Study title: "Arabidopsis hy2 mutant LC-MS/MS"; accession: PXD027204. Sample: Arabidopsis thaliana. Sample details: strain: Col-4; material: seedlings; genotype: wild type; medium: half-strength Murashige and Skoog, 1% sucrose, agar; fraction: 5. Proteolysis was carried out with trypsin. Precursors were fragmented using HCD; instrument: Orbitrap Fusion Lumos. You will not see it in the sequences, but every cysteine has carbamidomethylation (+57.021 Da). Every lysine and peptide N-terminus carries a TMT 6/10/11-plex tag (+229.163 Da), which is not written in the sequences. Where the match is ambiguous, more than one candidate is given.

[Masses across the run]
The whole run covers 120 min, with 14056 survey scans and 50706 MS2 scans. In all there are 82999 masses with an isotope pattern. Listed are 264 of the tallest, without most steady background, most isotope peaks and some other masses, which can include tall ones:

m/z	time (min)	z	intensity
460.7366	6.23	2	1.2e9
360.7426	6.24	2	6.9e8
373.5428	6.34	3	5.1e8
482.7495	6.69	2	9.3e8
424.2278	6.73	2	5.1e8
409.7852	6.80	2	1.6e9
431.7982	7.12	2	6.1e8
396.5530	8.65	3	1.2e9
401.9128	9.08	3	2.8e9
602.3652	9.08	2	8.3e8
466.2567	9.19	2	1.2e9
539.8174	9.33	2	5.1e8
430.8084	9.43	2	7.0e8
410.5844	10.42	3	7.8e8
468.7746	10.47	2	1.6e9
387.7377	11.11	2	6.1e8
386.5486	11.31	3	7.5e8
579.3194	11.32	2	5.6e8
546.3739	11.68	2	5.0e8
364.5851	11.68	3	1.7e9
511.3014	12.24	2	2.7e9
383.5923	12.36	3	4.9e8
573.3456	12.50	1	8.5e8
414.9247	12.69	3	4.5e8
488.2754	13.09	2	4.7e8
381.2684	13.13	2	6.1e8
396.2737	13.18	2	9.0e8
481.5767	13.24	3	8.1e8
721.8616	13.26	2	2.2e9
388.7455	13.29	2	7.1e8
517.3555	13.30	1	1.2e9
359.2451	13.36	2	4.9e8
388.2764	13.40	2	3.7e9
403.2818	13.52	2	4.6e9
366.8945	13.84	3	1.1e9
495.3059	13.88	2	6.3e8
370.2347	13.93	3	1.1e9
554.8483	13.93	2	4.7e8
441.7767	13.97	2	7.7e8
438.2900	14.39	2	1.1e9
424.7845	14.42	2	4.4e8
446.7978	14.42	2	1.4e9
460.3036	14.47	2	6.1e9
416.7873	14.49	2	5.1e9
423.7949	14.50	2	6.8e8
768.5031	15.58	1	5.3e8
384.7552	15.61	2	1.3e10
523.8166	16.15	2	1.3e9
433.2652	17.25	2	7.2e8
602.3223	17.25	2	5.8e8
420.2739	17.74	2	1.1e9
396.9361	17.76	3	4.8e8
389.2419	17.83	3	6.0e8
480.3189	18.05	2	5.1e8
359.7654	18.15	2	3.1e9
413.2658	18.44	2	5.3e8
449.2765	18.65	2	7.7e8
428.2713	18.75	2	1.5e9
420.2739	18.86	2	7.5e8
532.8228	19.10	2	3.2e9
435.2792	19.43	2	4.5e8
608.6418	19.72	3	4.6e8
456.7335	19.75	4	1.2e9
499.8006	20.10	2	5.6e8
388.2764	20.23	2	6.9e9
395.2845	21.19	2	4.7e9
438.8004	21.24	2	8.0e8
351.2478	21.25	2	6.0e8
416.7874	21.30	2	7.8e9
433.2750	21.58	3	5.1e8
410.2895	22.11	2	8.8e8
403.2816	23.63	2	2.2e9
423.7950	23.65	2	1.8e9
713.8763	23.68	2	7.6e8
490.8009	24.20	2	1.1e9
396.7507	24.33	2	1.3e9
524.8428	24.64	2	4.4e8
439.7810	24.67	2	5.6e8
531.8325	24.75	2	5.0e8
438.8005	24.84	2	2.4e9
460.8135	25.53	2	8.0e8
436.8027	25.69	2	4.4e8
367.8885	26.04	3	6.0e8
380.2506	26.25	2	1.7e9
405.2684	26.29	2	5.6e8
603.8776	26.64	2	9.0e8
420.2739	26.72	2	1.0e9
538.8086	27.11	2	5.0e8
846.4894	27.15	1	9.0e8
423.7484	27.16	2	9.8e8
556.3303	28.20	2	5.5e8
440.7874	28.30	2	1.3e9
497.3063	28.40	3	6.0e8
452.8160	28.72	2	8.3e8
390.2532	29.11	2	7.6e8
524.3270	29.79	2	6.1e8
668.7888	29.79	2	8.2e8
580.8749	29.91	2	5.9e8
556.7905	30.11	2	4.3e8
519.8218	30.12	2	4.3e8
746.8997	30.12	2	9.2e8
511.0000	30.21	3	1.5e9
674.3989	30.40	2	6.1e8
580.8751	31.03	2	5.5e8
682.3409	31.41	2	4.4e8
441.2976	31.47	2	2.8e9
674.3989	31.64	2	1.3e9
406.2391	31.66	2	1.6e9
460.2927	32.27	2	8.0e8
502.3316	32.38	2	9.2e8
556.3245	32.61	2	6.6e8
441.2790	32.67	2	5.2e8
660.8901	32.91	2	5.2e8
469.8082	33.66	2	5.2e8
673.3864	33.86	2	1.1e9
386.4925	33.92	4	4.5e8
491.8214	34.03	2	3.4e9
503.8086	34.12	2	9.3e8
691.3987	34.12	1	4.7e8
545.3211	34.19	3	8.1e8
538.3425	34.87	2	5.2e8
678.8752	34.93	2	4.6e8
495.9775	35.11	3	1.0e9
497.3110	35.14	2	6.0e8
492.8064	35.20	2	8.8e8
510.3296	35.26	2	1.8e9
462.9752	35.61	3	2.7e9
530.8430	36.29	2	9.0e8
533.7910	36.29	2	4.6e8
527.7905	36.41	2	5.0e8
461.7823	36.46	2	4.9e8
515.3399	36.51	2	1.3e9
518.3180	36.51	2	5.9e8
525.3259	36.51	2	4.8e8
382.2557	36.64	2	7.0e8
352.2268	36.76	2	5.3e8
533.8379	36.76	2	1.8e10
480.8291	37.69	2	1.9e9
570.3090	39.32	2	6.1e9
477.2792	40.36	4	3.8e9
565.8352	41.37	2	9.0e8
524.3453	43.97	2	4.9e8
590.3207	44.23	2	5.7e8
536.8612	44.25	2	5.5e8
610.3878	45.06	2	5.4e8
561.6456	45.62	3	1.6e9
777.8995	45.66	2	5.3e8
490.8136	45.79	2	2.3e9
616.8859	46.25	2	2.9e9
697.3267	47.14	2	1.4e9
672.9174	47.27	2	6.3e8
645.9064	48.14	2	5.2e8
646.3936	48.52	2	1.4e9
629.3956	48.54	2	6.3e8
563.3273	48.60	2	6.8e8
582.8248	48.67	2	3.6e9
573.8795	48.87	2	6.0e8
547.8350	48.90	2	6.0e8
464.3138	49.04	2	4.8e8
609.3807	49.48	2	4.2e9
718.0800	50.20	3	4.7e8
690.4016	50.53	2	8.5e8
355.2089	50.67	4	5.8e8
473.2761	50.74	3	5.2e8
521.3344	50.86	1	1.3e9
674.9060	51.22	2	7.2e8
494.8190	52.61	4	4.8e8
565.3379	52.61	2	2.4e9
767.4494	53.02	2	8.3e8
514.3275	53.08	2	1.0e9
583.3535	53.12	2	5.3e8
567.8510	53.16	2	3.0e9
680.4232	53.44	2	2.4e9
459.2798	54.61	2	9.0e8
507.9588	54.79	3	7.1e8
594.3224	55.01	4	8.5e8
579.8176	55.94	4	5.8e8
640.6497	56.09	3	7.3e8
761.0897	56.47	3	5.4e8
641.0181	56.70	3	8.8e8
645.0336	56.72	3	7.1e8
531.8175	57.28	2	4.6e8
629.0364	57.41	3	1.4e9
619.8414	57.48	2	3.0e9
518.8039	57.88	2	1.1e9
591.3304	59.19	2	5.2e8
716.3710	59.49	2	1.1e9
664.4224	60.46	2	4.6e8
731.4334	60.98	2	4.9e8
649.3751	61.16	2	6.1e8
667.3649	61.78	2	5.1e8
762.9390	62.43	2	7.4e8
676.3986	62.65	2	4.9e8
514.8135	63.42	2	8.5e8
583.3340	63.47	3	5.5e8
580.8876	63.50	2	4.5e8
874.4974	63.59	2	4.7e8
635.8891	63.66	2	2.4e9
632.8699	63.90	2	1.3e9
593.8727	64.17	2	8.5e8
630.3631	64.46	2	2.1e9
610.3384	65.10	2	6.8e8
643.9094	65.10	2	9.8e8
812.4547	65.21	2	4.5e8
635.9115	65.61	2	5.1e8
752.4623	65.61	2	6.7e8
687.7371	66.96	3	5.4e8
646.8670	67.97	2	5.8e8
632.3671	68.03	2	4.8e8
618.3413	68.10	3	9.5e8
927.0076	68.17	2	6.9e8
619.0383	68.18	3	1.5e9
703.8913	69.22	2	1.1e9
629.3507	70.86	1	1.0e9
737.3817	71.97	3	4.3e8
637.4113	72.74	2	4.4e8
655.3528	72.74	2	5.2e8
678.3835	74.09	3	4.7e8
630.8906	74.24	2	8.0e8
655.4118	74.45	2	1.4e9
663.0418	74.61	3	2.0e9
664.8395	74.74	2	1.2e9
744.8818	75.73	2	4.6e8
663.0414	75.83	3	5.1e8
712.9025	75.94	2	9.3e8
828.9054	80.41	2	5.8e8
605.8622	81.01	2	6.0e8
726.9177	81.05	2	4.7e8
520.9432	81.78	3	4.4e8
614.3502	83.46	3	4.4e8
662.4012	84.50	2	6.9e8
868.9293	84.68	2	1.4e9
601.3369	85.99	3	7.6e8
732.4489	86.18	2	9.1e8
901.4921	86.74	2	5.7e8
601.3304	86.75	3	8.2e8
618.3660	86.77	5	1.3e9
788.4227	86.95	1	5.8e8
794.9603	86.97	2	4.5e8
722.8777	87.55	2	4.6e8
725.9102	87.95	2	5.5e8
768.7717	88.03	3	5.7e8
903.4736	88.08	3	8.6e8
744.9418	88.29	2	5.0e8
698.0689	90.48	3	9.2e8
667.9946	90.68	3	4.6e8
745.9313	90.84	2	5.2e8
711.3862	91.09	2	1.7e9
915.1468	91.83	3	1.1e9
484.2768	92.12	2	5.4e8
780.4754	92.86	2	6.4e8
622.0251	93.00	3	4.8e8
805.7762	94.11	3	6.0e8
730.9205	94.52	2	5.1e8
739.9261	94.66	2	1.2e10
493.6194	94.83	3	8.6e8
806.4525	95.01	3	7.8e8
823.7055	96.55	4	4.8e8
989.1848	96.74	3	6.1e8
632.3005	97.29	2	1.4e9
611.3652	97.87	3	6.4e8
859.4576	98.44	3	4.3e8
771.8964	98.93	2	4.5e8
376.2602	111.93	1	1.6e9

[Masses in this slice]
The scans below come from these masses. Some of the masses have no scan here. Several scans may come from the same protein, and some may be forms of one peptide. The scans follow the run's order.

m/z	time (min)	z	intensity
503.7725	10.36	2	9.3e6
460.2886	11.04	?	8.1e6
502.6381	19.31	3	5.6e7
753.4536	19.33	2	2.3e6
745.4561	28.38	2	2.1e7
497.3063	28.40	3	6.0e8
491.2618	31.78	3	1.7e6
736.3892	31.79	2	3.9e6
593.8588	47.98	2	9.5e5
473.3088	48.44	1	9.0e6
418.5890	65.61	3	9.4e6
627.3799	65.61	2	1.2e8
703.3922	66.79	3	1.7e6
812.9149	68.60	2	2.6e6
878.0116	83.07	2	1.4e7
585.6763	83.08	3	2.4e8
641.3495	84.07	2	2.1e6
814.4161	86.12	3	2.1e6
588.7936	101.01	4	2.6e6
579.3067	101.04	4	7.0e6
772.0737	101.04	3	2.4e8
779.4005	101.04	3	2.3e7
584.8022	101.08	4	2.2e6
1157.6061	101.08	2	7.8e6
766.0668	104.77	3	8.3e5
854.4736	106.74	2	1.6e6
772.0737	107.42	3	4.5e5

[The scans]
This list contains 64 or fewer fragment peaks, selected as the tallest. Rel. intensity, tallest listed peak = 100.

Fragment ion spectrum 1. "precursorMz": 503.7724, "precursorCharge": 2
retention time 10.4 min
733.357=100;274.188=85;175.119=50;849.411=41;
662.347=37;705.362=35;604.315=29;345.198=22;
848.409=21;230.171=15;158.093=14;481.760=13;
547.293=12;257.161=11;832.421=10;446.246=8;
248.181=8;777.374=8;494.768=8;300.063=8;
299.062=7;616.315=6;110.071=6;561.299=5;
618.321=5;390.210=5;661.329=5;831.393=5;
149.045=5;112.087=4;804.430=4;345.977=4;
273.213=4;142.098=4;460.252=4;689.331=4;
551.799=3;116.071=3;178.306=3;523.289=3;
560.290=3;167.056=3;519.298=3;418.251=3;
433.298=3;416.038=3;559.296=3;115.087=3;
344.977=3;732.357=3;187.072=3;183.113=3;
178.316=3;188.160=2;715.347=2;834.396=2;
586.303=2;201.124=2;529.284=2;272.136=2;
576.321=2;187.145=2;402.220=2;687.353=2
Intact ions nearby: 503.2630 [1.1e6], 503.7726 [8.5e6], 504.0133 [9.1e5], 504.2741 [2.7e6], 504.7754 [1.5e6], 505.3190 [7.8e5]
Top candidate: DTTGEVR
ID confidence: 0.99
Protein: Late embryogenesis abundant protein At3g53040 (At3g53040, Q9LF88)
Annotated peaks:
- 112.087: imm R-NH3
- 158.093: y1-NH3
- 175.119: y1
- 187.072: internal-GE
- 230.171: whole tag
- 257.161: y2-NH3
- 274.188: y2
- 345.198: b1
- 418.251: a2
- 446.246: b2
- 460.252: y4
- 494.768: parent-H2O 2+
- 519.298: a3
- 529.284: b3-H2O
- 547.293: b3
- 561.299: y5
- 576.321: a4
- 586.303: b4-H2O
- 604.315: b4
- 662.347: y6
- 705.362: a5
- 715.347: b5-H2O
- 733.357: b5
- 804.430: a6
- 832.421: b6
Probable co-eluting peptide: DGVDASGR/2 at m/z 503.26, with y4 390.210, b2 402.220, b4 616.315, y7 661.329, b5 687.353

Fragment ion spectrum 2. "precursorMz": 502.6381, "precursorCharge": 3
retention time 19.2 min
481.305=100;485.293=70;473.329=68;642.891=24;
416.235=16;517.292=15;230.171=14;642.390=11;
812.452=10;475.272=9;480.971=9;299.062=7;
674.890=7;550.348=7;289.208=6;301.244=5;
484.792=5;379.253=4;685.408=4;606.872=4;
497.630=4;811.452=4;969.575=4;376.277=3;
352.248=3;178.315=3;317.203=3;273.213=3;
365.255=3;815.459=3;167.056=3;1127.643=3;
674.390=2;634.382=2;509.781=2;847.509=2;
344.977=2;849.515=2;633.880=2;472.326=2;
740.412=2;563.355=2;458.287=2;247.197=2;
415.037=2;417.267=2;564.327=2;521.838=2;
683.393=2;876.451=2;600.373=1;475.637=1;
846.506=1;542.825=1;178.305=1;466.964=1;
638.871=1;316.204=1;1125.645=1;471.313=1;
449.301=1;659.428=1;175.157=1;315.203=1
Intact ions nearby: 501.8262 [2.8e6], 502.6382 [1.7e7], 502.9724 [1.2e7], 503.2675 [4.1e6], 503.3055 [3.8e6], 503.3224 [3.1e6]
Top candidate: SM(ox)KPDPK
ID confidence: 0.98
Protein: 2-Cys peroxiredoxin BAS1, chloroplastic (BAS1, Q96291) (or a close relative)
Annotated peaks:
- 230.171: whole tag
- 289.208: a1
- 317.203: b1
- 376.277: y1
- 473.329: y2
- 481.305: parent-CH4SO 3+
- 517.292: b5 2+
- 521.838: y5 2+
- 685.408: y4
- 969.575: b5-CH4SO

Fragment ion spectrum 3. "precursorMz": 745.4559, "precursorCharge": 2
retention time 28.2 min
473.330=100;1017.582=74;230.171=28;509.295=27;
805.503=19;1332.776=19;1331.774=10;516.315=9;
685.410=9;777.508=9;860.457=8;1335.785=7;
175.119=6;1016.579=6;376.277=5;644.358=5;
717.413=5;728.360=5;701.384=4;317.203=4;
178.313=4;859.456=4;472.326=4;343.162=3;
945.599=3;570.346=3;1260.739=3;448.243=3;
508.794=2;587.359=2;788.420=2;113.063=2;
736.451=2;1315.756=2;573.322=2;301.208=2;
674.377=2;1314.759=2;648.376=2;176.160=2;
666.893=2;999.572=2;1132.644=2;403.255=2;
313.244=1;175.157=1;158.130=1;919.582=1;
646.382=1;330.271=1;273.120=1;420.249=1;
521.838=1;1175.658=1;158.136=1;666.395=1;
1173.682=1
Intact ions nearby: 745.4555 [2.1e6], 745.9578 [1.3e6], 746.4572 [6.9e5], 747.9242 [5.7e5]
Compared with scan 2, this peptide measures about 16.00 Da lighter. The peaks in common include scan 2's b1, y1, y2, y4 and y5 2+. Moved by the same mass, divided by the ion's charge: that scan's b5 2+ to 509.295.
Top candidate: SMKPDPK
ID confidence: 0.90
Protein: 2-Cys peroxiredoxin BAS1, chloroplastic (BAS1, Q96291) (or a close relative)
Annotated peaks:
- 230.171: whole tag
- 317.203: b1
- 376.277: y1
- 420.249: a2
- 448.243: b2
- 473.330: y2
- 509.295: b5 2+
- 521.838: y5 2+
- 570.346: y3-H2O
- 587.359: y6 2+
- 685.410: y4
- 701.384: internal-MKPD
- 736.451: parent-H2O 2+
- 777.508: a3
- 805.503: b3
- 999.572: b5-H2O
- 1017.582: b5

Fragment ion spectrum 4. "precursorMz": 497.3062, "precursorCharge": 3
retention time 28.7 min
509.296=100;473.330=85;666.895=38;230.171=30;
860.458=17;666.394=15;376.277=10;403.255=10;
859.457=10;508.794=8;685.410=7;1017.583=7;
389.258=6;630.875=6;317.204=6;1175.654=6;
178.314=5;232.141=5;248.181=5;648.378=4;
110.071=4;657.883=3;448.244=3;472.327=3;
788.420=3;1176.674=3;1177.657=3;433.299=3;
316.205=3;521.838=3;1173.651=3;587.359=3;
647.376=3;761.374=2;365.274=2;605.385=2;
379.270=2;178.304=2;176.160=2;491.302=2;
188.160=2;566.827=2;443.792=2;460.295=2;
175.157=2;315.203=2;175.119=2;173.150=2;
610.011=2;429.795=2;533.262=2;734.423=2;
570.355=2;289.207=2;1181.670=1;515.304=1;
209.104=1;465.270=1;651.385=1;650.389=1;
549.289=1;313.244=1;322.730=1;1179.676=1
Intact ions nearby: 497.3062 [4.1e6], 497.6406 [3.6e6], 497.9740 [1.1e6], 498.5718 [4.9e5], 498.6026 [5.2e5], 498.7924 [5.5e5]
The same neutral mass as scan 3, at another charge. Shared peaks include scan 3's b2, b5, b5 2+, y1, y2, y4, y5 2+ and y6 2+.
Top candidate: SMKPDPK
ID confidence: 0.99
Protein: 2-Cys peroxiredoxin BAS1, chloroplastic (BAS1, Q96291) (or a close relative)
Annotated peaks:
- 230.171: whole tag
- 289.207: a1
- 317.204: b1
- 376.277: y1
- 403.255: b3 2+
- 448.244: b2
- 473.330: y2
- 491.302: parent-H2O 3+
- 509.296: b5 2+
- 521.838: y5 2+
- 587.359: y6 2+
- 685.410: y4
- 1017.583: b5

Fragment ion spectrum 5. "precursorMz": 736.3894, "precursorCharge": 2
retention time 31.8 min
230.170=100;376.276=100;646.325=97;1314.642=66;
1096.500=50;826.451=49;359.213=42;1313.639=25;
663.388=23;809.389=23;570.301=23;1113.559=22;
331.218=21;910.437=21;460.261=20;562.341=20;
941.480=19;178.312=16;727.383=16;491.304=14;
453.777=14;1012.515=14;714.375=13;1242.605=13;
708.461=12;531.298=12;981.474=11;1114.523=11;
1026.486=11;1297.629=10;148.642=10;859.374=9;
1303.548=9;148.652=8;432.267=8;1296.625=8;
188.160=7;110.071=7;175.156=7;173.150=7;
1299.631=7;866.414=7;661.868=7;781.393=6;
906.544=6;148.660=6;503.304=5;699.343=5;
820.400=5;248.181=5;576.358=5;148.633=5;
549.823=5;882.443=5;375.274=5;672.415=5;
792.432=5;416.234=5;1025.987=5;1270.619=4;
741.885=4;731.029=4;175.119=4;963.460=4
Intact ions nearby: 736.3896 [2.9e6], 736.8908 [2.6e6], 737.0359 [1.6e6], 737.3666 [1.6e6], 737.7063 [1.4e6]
Top candidate: ETADYTADK
ID confidence: 0.99
Protein: Late embryogenesis abundant protein At3g53040 (At3g53040, Q9LF88)
Annotated peaks:
- 230.170: whole tag
- 331.218: a1
- 359.213: b1
- 376.276: y1
- 432.267: a2
- 460.261: b2
- 491.304: y2
- 503.304: a3
- 531.298: b3
- 562.341: y3
- 646.325: b4
- 663.388: y4
- 727.383: parent-H2O 2+
- 781.393: a5
- 809.389: b5
- 826.451: y5
- 882.443: a6
- 910.437: b6
- 941.480: y6
- 963.460: b7-H2O
- 981.474: b7
- 1012.515: y7
- 1096.500: b8
- 1113.559: y8
Probable co-eluting peptide: FKGDGYSHCEPSGPGR/3 at m/z 737.03, with y1 175.119, y6 570.301, y7 699.343, y8 859.374, b4 906.544, y12 1303.548

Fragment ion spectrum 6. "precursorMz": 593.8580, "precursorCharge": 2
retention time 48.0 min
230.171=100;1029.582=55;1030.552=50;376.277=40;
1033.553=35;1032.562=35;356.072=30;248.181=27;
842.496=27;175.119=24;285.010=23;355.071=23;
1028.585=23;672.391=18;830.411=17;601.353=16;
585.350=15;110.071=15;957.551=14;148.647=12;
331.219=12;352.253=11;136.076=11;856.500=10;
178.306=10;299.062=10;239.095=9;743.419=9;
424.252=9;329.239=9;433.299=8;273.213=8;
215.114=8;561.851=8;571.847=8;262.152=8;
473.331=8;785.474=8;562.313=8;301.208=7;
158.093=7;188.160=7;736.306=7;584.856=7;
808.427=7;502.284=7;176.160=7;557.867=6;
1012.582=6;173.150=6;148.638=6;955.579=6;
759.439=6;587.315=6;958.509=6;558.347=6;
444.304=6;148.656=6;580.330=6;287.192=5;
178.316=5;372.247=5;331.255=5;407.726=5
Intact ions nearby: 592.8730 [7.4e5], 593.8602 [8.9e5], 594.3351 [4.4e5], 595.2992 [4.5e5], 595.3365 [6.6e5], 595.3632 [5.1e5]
Top candidate: TINNLGIGR
ID confidence: 0.99
Protein: 2-Cys peroxiredoxin BAS1, chloroplastic (BAS1, Q96291) (or a close relative)
Annotated peaks:
- 158.093: y1-NH3
- 175.119: y1
- 215.114: y2-NH3
- 230.171: whole tag
- 331.219: b1
- 444.304: b2
- 558.347: b3
- 584.856: parent-H2O 2+
- 585.350: parent-NH3 2+
- 672.391: b4
- 743.419: y7
- 785.474: b5
- 842.496: b6
- 856.500: y8
- 955.579: b7

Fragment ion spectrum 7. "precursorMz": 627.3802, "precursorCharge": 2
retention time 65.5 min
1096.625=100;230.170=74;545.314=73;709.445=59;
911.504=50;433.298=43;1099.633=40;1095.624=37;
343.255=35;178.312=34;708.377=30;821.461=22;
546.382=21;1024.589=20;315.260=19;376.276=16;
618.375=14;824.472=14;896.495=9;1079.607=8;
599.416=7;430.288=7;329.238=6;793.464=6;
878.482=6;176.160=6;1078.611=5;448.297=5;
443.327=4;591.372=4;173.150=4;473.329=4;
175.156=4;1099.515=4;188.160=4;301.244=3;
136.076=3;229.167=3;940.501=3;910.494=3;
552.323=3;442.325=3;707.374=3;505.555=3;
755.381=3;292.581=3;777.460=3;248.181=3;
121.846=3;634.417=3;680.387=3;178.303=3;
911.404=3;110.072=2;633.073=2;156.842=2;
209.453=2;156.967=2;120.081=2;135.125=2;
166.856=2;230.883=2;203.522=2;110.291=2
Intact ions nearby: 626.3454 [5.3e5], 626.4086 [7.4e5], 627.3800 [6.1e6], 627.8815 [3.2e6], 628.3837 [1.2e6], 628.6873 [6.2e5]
Top candidate: LSDYIGK
ID confidence: 0.99
Protein: 2-Cys peroxiredoxin BAS1, chloroplastic (BAS1, Q96291)
Annotated peaks:
- 136.076: imm Y
- 230.170: whole tag
- 315.260: a1
- 343.255: b1
- 376.276: y1
- 430.288: b2
- 433.298: y2
- 545.314: b3
- 546.382: y3
- 618.375: parent-H2O 2+
- 680.387: a4
- 708.377: b4
- 709.445: y4
- 793.464: a5
- 821.461: b5
- 824.472: y5
- 878.482: b6
- 911.504: y6

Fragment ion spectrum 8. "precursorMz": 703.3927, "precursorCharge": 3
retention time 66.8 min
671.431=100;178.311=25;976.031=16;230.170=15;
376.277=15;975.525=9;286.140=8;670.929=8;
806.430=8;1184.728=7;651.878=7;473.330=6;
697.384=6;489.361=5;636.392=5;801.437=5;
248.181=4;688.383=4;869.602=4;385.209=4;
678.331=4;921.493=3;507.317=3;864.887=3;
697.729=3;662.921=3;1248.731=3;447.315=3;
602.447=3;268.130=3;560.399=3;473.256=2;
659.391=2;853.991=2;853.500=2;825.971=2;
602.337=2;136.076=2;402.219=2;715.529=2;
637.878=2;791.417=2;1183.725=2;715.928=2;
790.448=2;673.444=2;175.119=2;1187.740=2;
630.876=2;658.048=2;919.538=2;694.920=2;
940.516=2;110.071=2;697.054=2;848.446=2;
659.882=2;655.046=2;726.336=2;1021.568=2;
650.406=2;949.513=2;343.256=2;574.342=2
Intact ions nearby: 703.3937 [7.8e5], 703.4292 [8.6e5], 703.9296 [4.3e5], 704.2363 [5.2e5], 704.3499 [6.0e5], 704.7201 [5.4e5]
Top candidate: unidentified

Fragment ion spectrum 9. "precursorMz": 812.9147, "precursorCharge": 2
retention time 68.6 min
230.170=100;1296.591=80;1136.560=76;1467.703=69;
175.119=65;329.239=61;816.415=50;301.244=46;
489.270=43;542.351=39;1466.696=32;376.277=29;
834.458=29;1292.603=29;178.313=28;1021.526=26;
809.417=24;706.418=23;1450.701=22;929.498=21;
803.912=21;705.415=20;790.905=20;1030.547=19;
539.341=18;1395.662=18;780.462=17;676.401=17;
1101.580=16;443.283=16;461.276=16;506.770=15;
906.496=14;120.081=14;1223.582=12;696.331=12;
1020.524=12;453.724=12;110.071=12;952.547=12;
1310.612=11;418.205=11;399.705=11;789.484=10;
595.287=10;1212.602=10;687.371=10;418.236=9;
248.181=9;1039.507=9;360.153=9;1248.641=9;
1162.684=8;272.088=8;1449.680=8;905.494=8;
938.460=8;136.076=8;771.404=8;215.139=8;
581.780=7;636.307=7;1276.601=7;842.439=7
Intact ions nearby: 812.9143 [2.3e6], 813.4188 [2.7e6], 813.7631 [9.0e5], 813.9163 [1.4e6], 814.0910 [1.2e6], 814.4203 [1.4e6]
Top candidate: VCPTEITAFSDR
ID confidence: 0.99
Protein: 2-Cys peroxiredoxin BAS1, chloroplastic (BAS1, Q96291) (or a close relative)
Annotated peaks:
- 120.081: imm F
- 175.119: y1
- 215.139: internal-IT
- 230.170: whole tag
- 301.244: a1
- 329.239: b1
- 360.153: y3-NH3
- 461.276: a2
- 489.270: b2
- 595.287: y5
- 687.371: b4
- 696.331: y6
- 803.912: parent-H2O 2+
- 809.417: y7
- 816.415: b5
- 929.498: b6
- 938.460: y8
- 1030.547: b7
- 1039.507: y9
- 1101.580: b8
- 1136.560: y10
- 1248.641: b9
- 1296.591: y11
- 1450.701: b11

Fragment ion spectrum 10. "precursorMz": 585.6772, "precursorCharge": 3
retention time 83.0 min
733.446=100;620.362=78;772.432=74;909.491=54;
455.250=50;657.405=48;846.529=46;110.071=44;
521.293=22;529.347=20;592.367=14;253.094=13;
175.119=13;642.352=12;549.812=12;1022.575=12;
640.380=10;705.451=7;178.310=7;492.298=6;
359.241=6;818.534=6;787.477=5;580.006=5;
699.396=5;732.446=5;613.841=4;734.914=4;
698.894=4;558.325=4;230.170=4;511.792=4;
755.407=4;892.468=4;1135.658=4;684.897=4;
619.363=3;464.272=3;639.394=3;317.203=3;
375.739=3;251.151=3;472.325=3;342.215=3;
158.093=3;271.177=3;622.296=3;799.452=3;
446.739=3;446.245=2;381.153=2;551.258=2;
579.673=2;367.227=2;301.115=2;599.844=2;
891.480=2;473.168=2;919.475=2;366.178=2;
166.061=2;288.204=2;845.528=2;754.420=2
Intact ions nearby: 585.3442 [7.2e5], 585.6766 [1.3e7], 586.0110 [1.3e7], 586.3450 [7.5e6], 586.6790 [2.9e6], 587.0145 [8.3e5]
Top candidate: SFGVLIHDQGIALR
ID confidence: 0.99
Protein: 2-Cys peroxiredoxin BAS1, chloroplastic (BAS1, Q96291)
Annotated peaks:
- 110.071: imm H
- 158.093: y1-NH3
- 175.119: y1
- 230.170: whole tag
- 251.151: internal-IH
- 253.094: internal-HD
- 271.177: y2-NH3
- 288.204: y2
- 301.115: internal-DQG
- 317.203: b1
- 342.215: y3-NH3
- 359.241: y3
- 366.178: internal-IHD
- 381.153: internal-HDQ
- 446.245: y8-H2O 2+
- 446.739: y8-NH3 2+
- 455.250: y8 2+
- 464.272: b2
- 472.325: y4
- 492.298: b7 2+
- 511.792: y9 2+
- 521.293: b3
- 529.347: y5
- 549.812: b8 2+
- 579.673: parent-H2O 3+
- 580.006: parent-NH3 3+
- 592.367: a4
- 613.841: b9 2+
- 620.362: b4
- 640.380: y6-NH3
- 642.352: b10 2+
- 657.405: y6
- 698.894: b11 2+
- 699.396: b11 2+ isotope
- 705.451: a5
- 733.446: b5
- 754.420: y7-H2O
- 755.407: y7-NH3
- 772.432: y7
- 818.534: a6
- 846.529: b6
- 891.480: y8-H2O
- 892.468: y8-NH3
- 909.491: y8
- 1022.575: y9
- 1135.658: y10

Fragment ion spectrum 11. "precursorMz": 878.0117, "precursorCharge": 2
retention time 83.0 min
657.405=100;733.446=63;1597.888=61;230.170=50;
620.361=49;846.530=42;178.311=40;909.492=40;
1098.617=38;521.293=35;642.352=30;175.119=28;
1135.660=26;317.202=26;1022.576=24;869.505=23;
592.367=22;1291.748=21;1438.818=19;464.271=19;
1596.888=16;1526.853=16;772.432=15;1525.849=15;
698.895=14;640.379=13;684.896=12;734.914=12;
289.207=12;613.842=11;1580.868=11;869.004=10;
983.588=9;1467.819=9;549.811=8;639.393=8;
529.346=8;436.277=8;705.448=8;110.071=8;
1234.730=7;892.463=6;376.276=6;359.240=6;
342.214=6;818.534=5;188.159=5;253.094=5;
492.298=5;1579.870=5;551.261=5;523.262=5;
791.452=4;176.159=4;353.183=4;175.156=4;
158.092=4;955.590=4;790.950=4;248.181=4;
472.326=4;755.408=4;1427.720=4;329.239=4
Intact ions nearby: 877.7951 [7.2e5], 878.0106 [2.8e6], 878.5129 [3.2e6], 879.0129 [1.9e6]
The same neutral mass as scan 10, in a different charge state and at about the same time. Shared peaks include that scan's y3, y4, y5, y6, y7, y8, y9 and y10.
Top candidate: SFGVLIHDQGIALR
ID confidence: 0.99
Protein: 2-Cys peroxiredoxin BAS1, chloroplastic (BAS1, Q96291)
Annotated peaks:
- 110.071: imm H
- 158.092: y1-NH3
- 175.119: y1
- 230.170: whole tag
- 253.094: internal-HD
- 289.207: a1
- 317.202: b1
- 342.214: y3-NH3
- 359.240: y3
- 436.277: a2
- 464.271: b2
- 472.326: y4
- 492.298: b7 2+
- 521.293: b3
- 529.346: y5
- 549.811: b8 2+
- 592.367: a4
- 613.842: b9 2+
- 620.361: b4
- 640.379: y6-NH3
- 642.352: b10 2+
- 657.405: y6
- 698.895: b11 2+
- 705.448: a5
- 733.446: b5
- 755.408: y7-NH3
- 772.432: y7
- 790.950: b13 2+
- 791.452: b13 2+ isotope
- 818.534: a6
- 846.530: b6
- 869.004: parent-H2O 2+
- 869.505: parent-NH3 2+
- 892.463: y8-NH3
- 909.492: y8
- 955.590: a7
- 983.588: b7
- 1022.576: y9
- 1098.617: b8
- 1135.660: y10
- 1234.730: y11
- 1291.748: y12
- 1438.818: y13
- 1467.819: b12

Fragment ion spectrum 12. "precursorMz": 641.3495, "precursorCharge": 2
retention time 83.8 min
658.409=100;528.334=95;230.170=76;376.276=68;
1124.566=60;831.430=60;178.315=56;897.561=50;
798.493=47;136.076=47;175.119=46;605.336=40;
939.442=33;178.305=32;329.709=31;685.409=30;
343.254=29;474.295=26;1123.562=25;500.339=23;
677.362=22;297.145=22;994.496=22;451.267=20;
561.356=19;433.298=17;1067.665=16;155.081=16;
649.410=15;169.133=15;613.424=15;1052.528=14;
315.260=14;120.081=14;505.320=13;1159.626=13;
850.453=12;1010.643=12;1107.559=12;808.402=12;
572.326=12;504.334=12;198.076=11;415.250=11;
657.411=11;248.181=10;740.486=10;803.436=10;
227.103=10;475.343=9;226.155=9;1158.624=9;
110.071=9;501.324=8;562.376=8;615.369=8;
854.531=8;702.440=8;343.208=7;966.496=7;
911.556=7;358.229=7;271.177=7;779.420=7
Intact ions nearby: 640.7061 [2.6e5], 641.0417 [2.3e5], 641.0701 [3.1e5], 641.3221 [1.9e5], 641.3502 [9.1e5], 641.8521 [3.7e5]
Top candidate: LMMPEYLR
ID confidence: 0.99
Protein: Diacylglycerol kinase 3 (DGK3, Q8VZG1)
Annotated peaks:
- 136.076: imm Y
- 175.119: y1
- 230.170: whole tag
- 271.177: y2-NH3
- 315.260: a1
- 343.254: b1
- 451.267: y3
- 474.295: b2
- 605.336: b3
- 677.362: y5
- 803.436: a5
- 808.402: y6
- 831.430: b5
- 939.442: y7
- 966.496: a6
- 994.496: b6

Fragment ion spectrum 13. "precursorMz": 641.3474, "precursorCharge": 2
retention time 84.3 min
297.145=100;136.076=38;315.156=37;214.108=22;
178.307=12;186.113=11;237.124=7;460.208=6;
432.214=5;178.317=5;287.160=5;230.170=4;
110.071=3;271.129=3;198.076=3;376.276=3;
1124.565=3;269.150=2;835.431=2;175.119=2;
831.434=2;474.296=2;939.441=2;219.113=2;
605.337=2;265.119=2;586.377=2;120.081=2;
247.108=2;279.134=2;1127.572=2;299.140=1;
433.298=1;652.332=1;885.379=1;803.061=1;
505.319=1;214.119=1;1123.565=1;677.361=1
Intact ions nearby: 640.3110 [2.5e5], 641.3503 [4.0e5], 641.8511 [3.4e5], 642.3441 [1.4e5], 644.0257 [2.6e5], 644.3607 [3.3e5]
Same precursor as scan 12. Shared peaks include scan 12's b2, b3, b5, y1, y5 and y7.
Top candidate: LMMPEYLR
ID confidence: 0.98
Protein: Diacylglycerol kinase 3 (DGK3, Q8VZG1)
Annotated peaks:
- 136.076: imm Y
- 175.119: y1
- 230.170: whole tag
- 474.296: b2
- 605.337: b3
- 677.361: y5
- 831.434: b5
- 939.441: y7

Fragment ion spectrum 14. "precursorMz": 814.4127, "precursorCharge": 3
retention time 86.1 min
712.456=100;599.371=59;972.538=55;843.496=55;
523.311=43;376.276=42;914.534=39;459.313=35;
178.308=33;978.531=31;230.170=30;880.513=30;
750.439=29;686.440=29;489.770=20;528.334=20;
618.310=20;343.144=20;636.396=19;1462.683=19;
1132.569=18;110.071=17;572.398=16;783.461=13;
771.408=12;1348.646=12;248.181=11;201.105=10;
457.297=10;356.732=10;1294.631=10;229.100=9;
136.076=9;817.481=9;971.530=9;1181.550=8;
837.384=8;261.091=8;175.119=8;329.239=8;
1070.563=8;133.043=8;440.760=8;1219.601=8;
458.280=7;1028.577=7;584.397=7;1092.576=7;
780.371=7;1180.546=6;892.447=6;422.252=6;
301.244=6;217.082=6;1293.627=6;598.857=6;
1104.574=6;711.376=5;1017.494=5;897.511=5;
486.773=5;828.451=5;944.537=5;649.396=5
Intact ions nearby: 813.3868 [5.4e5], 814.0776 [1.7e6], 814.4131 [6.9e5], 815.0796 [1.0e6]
Top candidate: none found
A peptide near this m/z would explain some peaks: VQAALMECSENPMNIM(ox)K/3 at m/z 814.08, with y1 376.276, b2 457.297, y2 523.311, b3 528.334, b4 599.371, y3 636.396, b5 712.456, y4 750.439, b6 843.496, b7 972.538, y6 978.531, y7 1092.576, b8 1132.569, b9 1219.601, b10 1348.646, b11 1462.683

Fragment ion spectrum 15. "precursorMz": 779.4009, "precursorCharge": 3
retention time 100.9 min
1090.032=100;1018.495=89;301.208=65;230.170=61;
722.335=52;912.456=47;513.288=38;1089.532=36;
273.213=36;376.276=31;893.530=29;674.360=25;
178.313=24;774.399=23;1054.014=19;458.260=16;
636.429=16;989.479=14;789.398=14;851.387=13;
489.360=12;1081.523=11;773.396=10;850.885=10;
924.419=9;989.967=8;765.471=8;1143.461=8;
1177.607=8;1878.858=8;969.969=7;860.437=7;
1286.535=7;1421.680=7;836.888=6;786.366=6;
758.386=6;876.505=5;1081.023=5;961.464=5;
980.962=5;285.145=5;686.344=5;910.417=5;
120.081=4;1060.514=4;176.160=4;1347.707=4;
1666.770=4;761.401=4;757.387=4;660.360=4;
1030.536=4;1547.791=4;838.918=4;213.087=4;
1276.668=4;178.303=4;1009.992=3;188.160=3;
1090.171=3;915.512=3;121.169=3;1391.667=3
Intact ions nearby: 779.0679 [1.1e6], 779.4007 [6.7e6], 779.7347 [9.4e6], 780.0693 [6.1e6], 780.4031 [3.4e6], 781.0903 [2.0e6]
Top candidate: unknown

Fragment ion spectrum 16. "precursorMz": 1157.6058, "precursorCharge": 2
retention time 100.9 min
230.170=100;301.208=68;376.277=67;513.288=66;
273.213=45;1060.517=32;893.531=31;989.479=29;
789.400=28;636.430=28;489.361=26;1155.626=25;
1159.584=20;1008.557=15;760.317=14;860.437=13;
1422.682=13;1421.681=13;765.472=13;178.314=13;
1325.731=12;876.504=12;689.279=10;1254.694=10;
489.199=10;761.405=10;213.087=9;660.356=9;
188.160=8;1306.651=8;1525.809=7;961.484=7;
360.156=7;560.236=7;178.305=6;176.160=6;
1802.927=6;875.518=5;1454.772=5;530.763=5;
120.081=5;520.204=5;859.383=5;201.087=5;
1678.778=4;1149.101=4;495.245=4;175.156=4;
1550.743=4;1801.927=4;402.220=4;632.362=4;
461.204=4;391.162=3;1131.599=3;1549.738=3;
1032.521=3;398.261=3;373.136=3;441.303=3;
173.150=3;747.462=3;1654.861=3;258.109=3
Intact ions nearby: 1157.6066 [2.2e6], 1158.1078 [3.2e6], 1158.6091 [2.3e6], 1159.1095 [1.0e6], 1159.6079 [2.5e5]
Top candidate: APDFEAEAVFDQEFIK
ID confidence: 0.99
Protein: 2-Cys peroxiredoxin BAS1, chloroplastic (BAS1, Q96291) (or a close relative)
Annotated peaks:
- 120.081: imm F
- 201.087: internal-EA
- 213.087: internal-PD
- 230.170: whole tag
- 258.109: internal-QE
- 273.213: a1
- 301.208: b1
- 360.156: internal-PDF
- 373.136: internal-DQE
- 376.277: y1
- 391.162: internal-FDQ
- 398.261: b2
- 489.199: internal-PDFE
- 489.361: y2
- 513.288: b3
- 520.204: internal-FDQE
- 560.236: internal-PDFEA
- 632.362: a4
- 636.430: y3
- 660.356: b4
- 689.279: internal-PDFEAE
- 747.462: y4-H2O
- 761.405: a5
- 765.472: y4
- 789.400: b5
- 860.437: b6
- 875.518: y5-H2O
- 876.504: y5-NH3
- 893.531: y5
- 961.484: a7
- 989.479: b7
- 1008.557: y6
- 1032.521: a8
- 1060.517: b8
- 1149.101: parent-NH3 2+
- 1155.626: y7
- 1159.584: b9
- 1254.694: y8
- 1306.651: b10
- 1325.731: y9
- 1421.681: b11
- 1422.682: b11 isotope
- 1454.772: y10
- 1525.809: y11
- 1549.738: b12
- 1550.743: b12 isotope
- 1654.861: y12
- 1678.778: b13
- 1801.927: y13
- 1802.927: y13 isotope

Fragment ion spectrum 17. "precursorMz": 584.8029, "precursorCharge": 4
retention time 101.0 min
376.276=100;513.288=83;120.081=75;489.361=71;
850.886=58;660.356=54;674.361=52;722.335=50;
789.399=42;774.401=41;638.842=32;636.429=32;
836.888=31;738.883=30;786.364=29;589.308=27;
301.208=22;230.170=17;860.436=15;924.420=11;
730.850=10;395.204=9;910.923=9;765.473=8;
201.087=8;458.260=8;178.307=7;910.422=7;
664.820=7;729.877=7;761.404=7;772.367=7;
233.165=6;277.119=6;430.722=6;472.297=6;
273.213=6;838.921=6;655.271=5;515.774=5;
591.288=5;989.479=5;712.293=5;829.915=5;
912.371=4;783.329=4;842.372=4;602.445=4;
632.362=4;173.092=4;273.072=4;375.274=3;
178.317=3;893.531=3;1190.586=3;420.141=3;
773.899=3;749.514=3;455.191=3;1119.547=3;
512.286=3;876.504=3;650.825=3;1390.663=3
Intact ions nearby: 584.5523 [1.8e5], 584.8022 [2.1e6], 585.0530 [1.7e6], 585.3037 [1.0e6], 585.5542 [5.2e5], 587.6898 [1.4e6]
Against scan 16, this peptide measures about 21.99 Da heavier. Recurring here: that scan's b5, b6, b7, y1, y2, y3, y4 and y5.
Top candidate: APDFEAEAVFDQEFIK plus a sodium ion in place of a proton (+21.982 Da), site not determined
ID confidence: 0.90
Protein: 2-Cys peroxiredoxin BAS1, chloroplastic (BAS1, Q96291) (or a close relative)
Annotated peaks:
- 120.081: imm F
- 173.092: internal-EA-CO
- 201.087: internal-EA
- 230.170: whole tag
- 273.213: a1
- 277.119: internal-FE
- 301.208: b1
- 376.276: y1
- 455.191: internal-AVFD(na)
- 489.361: y2
- 513.288: b3
- 515.774: y6 2+
- 589.308: y7 2+
- 632.362: a4
- 636.429: y3
- 638.842: y8 2+
- 660.356: b4
- 674.361: y9 2+
- 729.877: y10-H2O 2+
- 738.883: y10 2+
- 761.404: a5
- 765.473: y4
- 774.401: y11 2+
- 789.399: b5
- 829.915: y12-H2O 2+
- 838.921: y12 2+
- 860.436: b6
- 876.504: y5-NH3
- 893.531: y5
- 989.479: b7

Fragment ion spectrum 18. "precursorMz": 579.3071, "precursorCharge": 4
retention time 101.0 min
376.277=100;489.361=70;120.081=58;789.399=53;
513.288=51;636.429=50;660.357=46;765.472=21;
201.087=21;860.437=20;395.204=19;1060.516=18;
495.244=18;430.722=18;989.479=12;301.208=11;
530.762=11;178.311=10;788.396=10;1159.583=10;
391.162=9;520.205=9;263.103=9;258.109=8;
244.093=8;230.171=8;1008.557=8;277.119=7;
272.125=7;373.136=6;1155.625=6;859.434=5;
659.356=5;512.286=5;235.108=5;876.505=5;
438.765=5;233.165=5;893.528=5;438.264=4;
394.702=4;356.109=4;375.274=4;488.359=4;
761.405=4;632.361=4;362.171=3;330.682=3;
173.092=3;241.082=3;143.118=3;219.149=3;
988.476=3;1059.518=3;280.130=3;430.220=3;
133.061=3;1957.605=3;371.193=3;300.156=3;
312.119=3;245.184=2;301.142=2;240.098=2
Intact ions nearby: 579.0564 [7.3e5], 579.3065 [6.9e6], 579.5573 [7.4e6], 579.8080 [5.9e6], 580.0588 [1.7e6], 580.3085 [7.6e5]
The same neutral mass as scan 16, at another charge and at about the same time. Recurring here: that scan's b9, y1, y2, y3, y4, y5, y6 and y7.
Top candidate: APDFEAEAVFDQEFIK
ID confidence: 0.99
Protein: 2-Cys peroxiredoxin BAS1, chloroplastic (BAS1, Q96291) (or a close relative)
Annotated peaks:
- 120.081: imm F
- 173.092: internal-EA-CO
- 201.087: internal-EA
- 230.171: whole tag
- 235.108: internal-DF-CO
- 240.098: internal-QE-H2O
- 244.093: internal-DQ
- 245.184: y2 2+
- 258.109: internal-QE
- 263.103: internal-DF
- 272.125: internal-AEA
- 277.119: internal-FE
- 300.156: internal-EAV
- 301.208: b1
- 362.171: internal-VFD
- 371.193: internal-AEAV
- 373.136: internal-DQE
- 376.277: y1
- 391.162: internal-FDQ
- 438.264: y5-H2O 2+
- 489.361: y2
- 513.288: b3
- 520.205: internal-FDQE
- 632.361: a4
- 636.429: y3
- 660.357: b4
- 761.405: a5
- 765.472: y4
- 789.399: b5
- 860.437: b6
- 876.505: y5-NH3
- 893.528: y5
- 989.479: b7
- 1008.557: y6
- 1060.516: b8
- 1155.625: y7
- 1159.583: b9

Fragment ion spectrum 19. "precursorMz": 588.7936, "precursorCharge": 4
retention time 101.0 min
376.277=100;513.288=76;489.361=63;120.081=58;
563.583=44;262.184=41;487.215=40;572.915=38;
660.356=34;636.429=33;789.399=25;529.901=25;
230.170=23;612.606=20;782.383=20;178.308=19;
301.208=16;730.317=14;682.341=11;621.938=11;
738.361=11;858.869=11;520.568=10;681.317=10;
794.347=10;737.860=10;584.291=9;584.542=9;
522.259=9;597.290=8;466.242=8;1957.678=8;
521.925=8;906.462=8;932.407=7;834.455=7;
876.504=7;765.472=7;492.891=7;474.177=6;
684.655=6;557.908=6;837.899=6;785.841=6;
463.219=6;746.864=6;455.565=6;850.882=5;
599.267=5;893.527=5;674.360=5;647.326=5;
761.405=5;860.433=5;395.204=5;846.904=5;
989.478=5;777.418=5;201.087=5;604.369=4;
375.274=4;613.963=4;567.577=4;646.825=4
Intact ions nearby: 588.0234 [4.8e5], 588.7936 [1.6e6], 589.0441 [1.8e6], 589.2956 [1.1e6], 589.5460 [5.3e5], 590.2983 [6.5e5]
Against scan 18, this peptide measures about 37.95 Da heavier. Shared peaks include scan 18's b5, b6, b7, y1, y2, y3, y4 and y5.
Top candidate: APDFEAEAVFDQEFIK with a calcium ion in place of two protons (+37.947 Da) (unlocalised)
ID confidence: 0.90
Protein: 2-Cys peroxiredoxin BAS1, chloroplastic (BAS1, Q96291) (or a close relative)
Annotated peaks:
- 120.081: imm F
- 201.087: internal-EA
- 230.170: whole tag
- 301.208: b1
- 376.277: y1
- 489.361: y2
- 513.288: b3
- 584.291: parent-H2O 4+
- 584.542: parent-NH3 4+
- 597.290: y7 2+
- 636.429: y3
- 646.825: y8 2+
- 647.326: y8 2+ isotope
- 660.356: b4
- 682.341: y9 2+
- 737.860: y10-H2O 2+
- 738.361: y10-H2O 2+ isotope
- 746.864: y10 2+
- 761.405: a5
- 765.472: y4
- 782.383: y11 2+
- 789.399: b5
- 837.899: y12-H2O 2+
- 846.904: y12 2+
- 860.433: b6
- 876.504: y5-NH3
- 893.527: y5
- 989.478: b7

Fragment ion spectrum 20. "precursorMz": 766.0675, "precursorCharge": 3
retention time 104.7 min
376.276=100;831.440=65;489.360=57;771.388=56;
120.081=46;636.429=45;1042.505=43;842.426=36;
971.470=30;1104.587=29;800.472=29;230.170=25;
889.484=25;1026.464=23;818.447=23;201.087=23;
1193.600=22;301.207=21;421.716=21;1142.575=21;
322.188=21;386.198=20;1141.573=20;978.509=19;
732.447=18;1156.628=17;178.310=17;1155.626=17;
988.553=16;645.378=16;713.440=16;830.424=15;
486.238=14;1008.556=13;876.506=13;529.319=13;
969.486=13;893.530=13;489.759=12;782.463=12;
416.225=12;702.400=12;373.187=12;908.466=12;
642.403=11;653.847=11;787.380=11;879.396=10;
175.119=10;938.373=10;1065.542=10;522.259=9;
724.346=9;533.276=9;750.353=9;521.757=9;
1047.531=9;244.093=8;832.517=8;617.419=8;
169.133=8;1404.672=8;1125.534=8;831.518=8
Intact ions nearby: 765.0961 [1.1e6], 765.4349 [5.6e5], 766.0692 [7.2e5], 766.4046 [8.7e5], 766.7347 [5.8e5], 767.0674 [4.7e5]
Compared with scan 16, this peptide measures about 18.02 Da lighter. Recurring here: scan 16's b1, y1, y2, y3, y5, y6 and y7. Moved by the same mass: that scan's b5 to 771.388, b6 to 842.426, b7 to 971.470, b8 to 1042.505, b9 to 1141.573.
Top candidate: APD(-h2o)FEAEAVFDQEFIK
ID confidence: 0.70
Other possibilities: APDFE(-h2o)AEAVFDQEFIK (0.15)
Localization is not certain.
Protein: 2-Cys peroxiredoxin BAS1, chloroplastic (BAS1, Q96291) (or a close relative)
Annotated peaks, assuming the first:
- 120.081: imm F
- 230.170: whole tag
- 301.207: b1
- 376.276: y1
- 489.360: y2
- 636.429: y3
- 771.388: b5
- 842.426: b6
- 876.506: y5-NH3
- 893.530: y5
- 971.470: b7
- 1008.556: y6
- 1042.505: b8
- 1141.573: b9
- 1142.575: b9 isotope
- 1155.626: y7
- 1156.628: y7 isotope

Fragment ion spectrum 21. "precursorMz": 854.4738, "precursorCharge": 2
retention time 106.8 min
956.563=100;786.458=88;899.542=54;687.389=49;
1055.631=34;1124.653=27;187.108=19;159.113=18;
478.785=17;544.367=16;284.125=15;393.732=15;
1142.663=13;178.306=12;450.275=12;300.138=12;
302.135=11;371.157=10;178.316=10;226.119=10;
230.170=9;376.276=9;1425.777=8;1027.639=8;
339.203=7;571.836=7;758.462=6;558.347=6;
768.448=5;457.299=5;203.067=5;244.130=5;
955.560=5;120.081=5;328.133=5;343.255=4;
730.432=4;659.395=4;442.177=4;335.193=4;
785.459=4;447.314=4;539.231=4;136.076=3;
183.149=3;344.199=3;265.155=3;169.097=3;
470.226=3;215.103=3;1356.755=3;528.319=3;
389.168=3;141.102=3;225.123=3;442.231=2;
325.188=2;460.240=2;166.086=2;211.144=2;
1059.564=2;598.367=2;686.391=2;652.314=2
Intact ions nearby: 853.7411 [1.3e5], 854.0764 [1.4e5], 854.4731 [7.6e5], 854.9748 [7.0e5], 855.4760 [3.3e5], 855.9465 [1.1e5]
Top candidate: LNTEVLGVSVDSVF
ID confidence: 0.99
Protein: 2-Cys peroxiredoxin BAS1, chloroplastic (BAS1, Q96291) (or a close relative)
Annotated peaks:
- 120.081: imm F
- 159.113: internal-VS-CO
- 166.086: y1
- 169.097: internal-VS-H2O
- 187.108: internal-VS
- 203.067: internal-DS
- 215.103: internal-VD
- 226.119: internal-GVS-H2O
- 230.170: whole tag
- 244.130: internal-GVS
- 265.155: y2
- 284.125: internal-SVD-H2O
- 302.135: internal-SVD
- 343.255: b1
- 389.168: internal-SVDS
- 457.299: b2
- 558.347: b3
- 659.395: a4
- 687.389: b4
- 758.462: a5
- 768.448: b5-H2O
- 786.458: b5
- 899.542: b6
- 956.563: b7
- 1027.639: a8
- 1055.631: b8
- 1124.653: b9-H2O
- 1142.663: b9
- 1356.755: b11
- 1425.777: b12-H2O

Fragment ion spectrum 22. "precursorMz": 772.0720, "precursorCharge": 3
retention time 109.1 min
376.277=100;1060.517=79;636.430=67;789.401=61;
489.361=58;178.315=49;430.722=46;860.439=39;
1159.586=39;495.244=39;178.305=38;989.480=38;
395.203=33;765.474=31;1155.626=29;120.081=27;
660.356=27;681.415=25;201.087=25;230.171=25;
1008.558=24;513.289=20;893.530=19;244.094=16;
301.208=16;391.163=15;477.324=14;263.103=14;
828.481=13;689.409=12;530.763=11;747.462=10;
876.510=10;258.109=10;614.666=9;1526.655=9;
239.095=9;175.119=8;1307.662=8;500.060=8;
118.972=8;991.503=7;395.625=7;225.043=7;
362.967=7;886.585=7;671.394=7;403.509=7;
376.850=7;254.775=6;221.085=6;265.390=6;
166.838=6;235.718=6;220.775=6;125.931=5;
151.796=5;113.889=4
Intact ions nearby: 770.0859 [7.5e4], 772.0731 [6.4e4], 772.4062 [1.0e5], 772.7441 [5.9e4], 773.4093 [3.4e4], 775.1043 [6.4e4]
Same neutral mass as scan 16, in a different charge state, but 8 min later. Shared peaks include scan 16's b9, y1, y2, y3, y4, y5, y6 and y7.
Top candidate: APDFEAEAVFDQEFIK
ID confidence: 0.99
Protein: 2-Cys peroxiredoxin BAS1, chloroplastic (BAS1, Q96291) (or a close relative)
Annotated peaks:
- 120.081: imm F
- 201.087: internal-EA
- 230.171: whole tag
- 244.094: internal-DQ
- 258.109: internal-QE
- 263.103: internal-DF
- 301.208: b1
- 376.277: y1
- 391.163: internal-FDQ
- 489.361: y2
- 513.289: b3
- 636.430: y3
- 660.356: b4
- 747.462: y4-H2O
- 765.474: y4
- 789.401: b5
- 860.439: b6
- 876.510: y5-NH3
- 893.530: y5
- 989.480: b7
- 1008.558: y6
- 1060.517: b8
- 1155.626: y7
- 1159.586: b9

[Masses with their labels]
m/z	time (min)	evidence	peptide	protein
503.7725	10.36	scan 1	DTTGEVR	At3g53040
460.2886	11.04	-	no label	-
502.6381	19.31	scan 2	SM(ox)KPDPK	BAS1 (or a close relative)
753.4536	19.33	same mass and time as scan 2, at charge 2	SM(ox)KPDPK	BAS1 (or a close relative)
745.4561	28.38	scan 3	SMKPDPK	BAS1 (or a close relative)
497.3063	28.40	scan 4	SMKPDPK	BAS1 (or a close relative)
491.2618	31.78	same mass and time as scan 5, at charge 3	ETADYTADK	At3g53040
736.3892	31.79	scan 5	ETADYTADK	At3g53040
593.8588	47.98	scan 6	TINNLGIGR	BAS1 (or a close relative)
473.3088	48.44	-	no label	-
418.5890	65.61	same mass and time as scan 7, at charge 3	LSDYIGK	BAS1
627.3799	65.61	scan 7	LSDYIGK	BAS1
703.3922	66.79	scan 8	no label	-
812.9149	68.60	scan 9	VCPTEITAFSDR	BAS1 (or a close relative)
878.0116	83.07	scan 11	SFGVLIHDQGIALR	BAS1
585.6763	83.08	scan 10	SFGVLIHDQGIALR	BAS1
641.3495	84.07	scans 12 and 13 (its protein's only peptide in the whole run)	LMMPEYLR	DGK3 (rests on one peptide)
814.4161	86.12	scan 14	no label	-
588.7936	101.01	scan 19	APDFEAEAVFDQEFIK and a calcium ion in place of two protons (+37.947 Da), position not fixed by the fragments	BAS1 (or a close relative)
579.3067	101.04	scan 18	APDFEAEAVFDQEFIK	BAS1 (or a close relative)
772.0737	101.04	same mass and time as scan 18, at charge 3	APDFEAEAVFDQEFIK	BAS1 (or a close relative)
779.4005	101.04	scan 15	no label	-
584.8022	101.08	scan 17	APDFEAEAVFDQEFIK plus a sodium ion in place of a proton (+21.982 Da), site not determined	BAS1 (or a close relative)
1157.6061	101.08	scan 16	APDFEAEAVFDQEFIK	BAS1 (or a close relative)
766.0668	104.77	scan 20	APD(-h2o)FEAEAVFDQEFIK (site uncertain)	BAS1 (or a close relative)
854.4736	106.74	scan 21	LNTEVLGVSVDSVF	BAS1 (or a close relative)
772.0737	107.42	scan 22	APDFEAEAVFDQEFIK	BAS1 (or a close relative)

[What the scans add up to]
- Scans 1 and 5: 2 peptides of Late embryogenesis abundant protein At3g53040 (At3g53040, Q9LF88). These scans cover residues 96-102 and 111-119 of its 479 residues.
- Scans 2, 3, 4, 6, 7, 9, 10, 11, 16, 17, 18, 19, 20, 21 and 22: 7 peptides of 2-Cys peroxiredoxin BAS1, chloroplastic (BAS1, Q96291). These scans cover residues 79-94, 97-103, 118-129, 136-149, 182-195, 210-218 and 251-257 of its 266 residues. 5 of the peptides could also come from a close relative.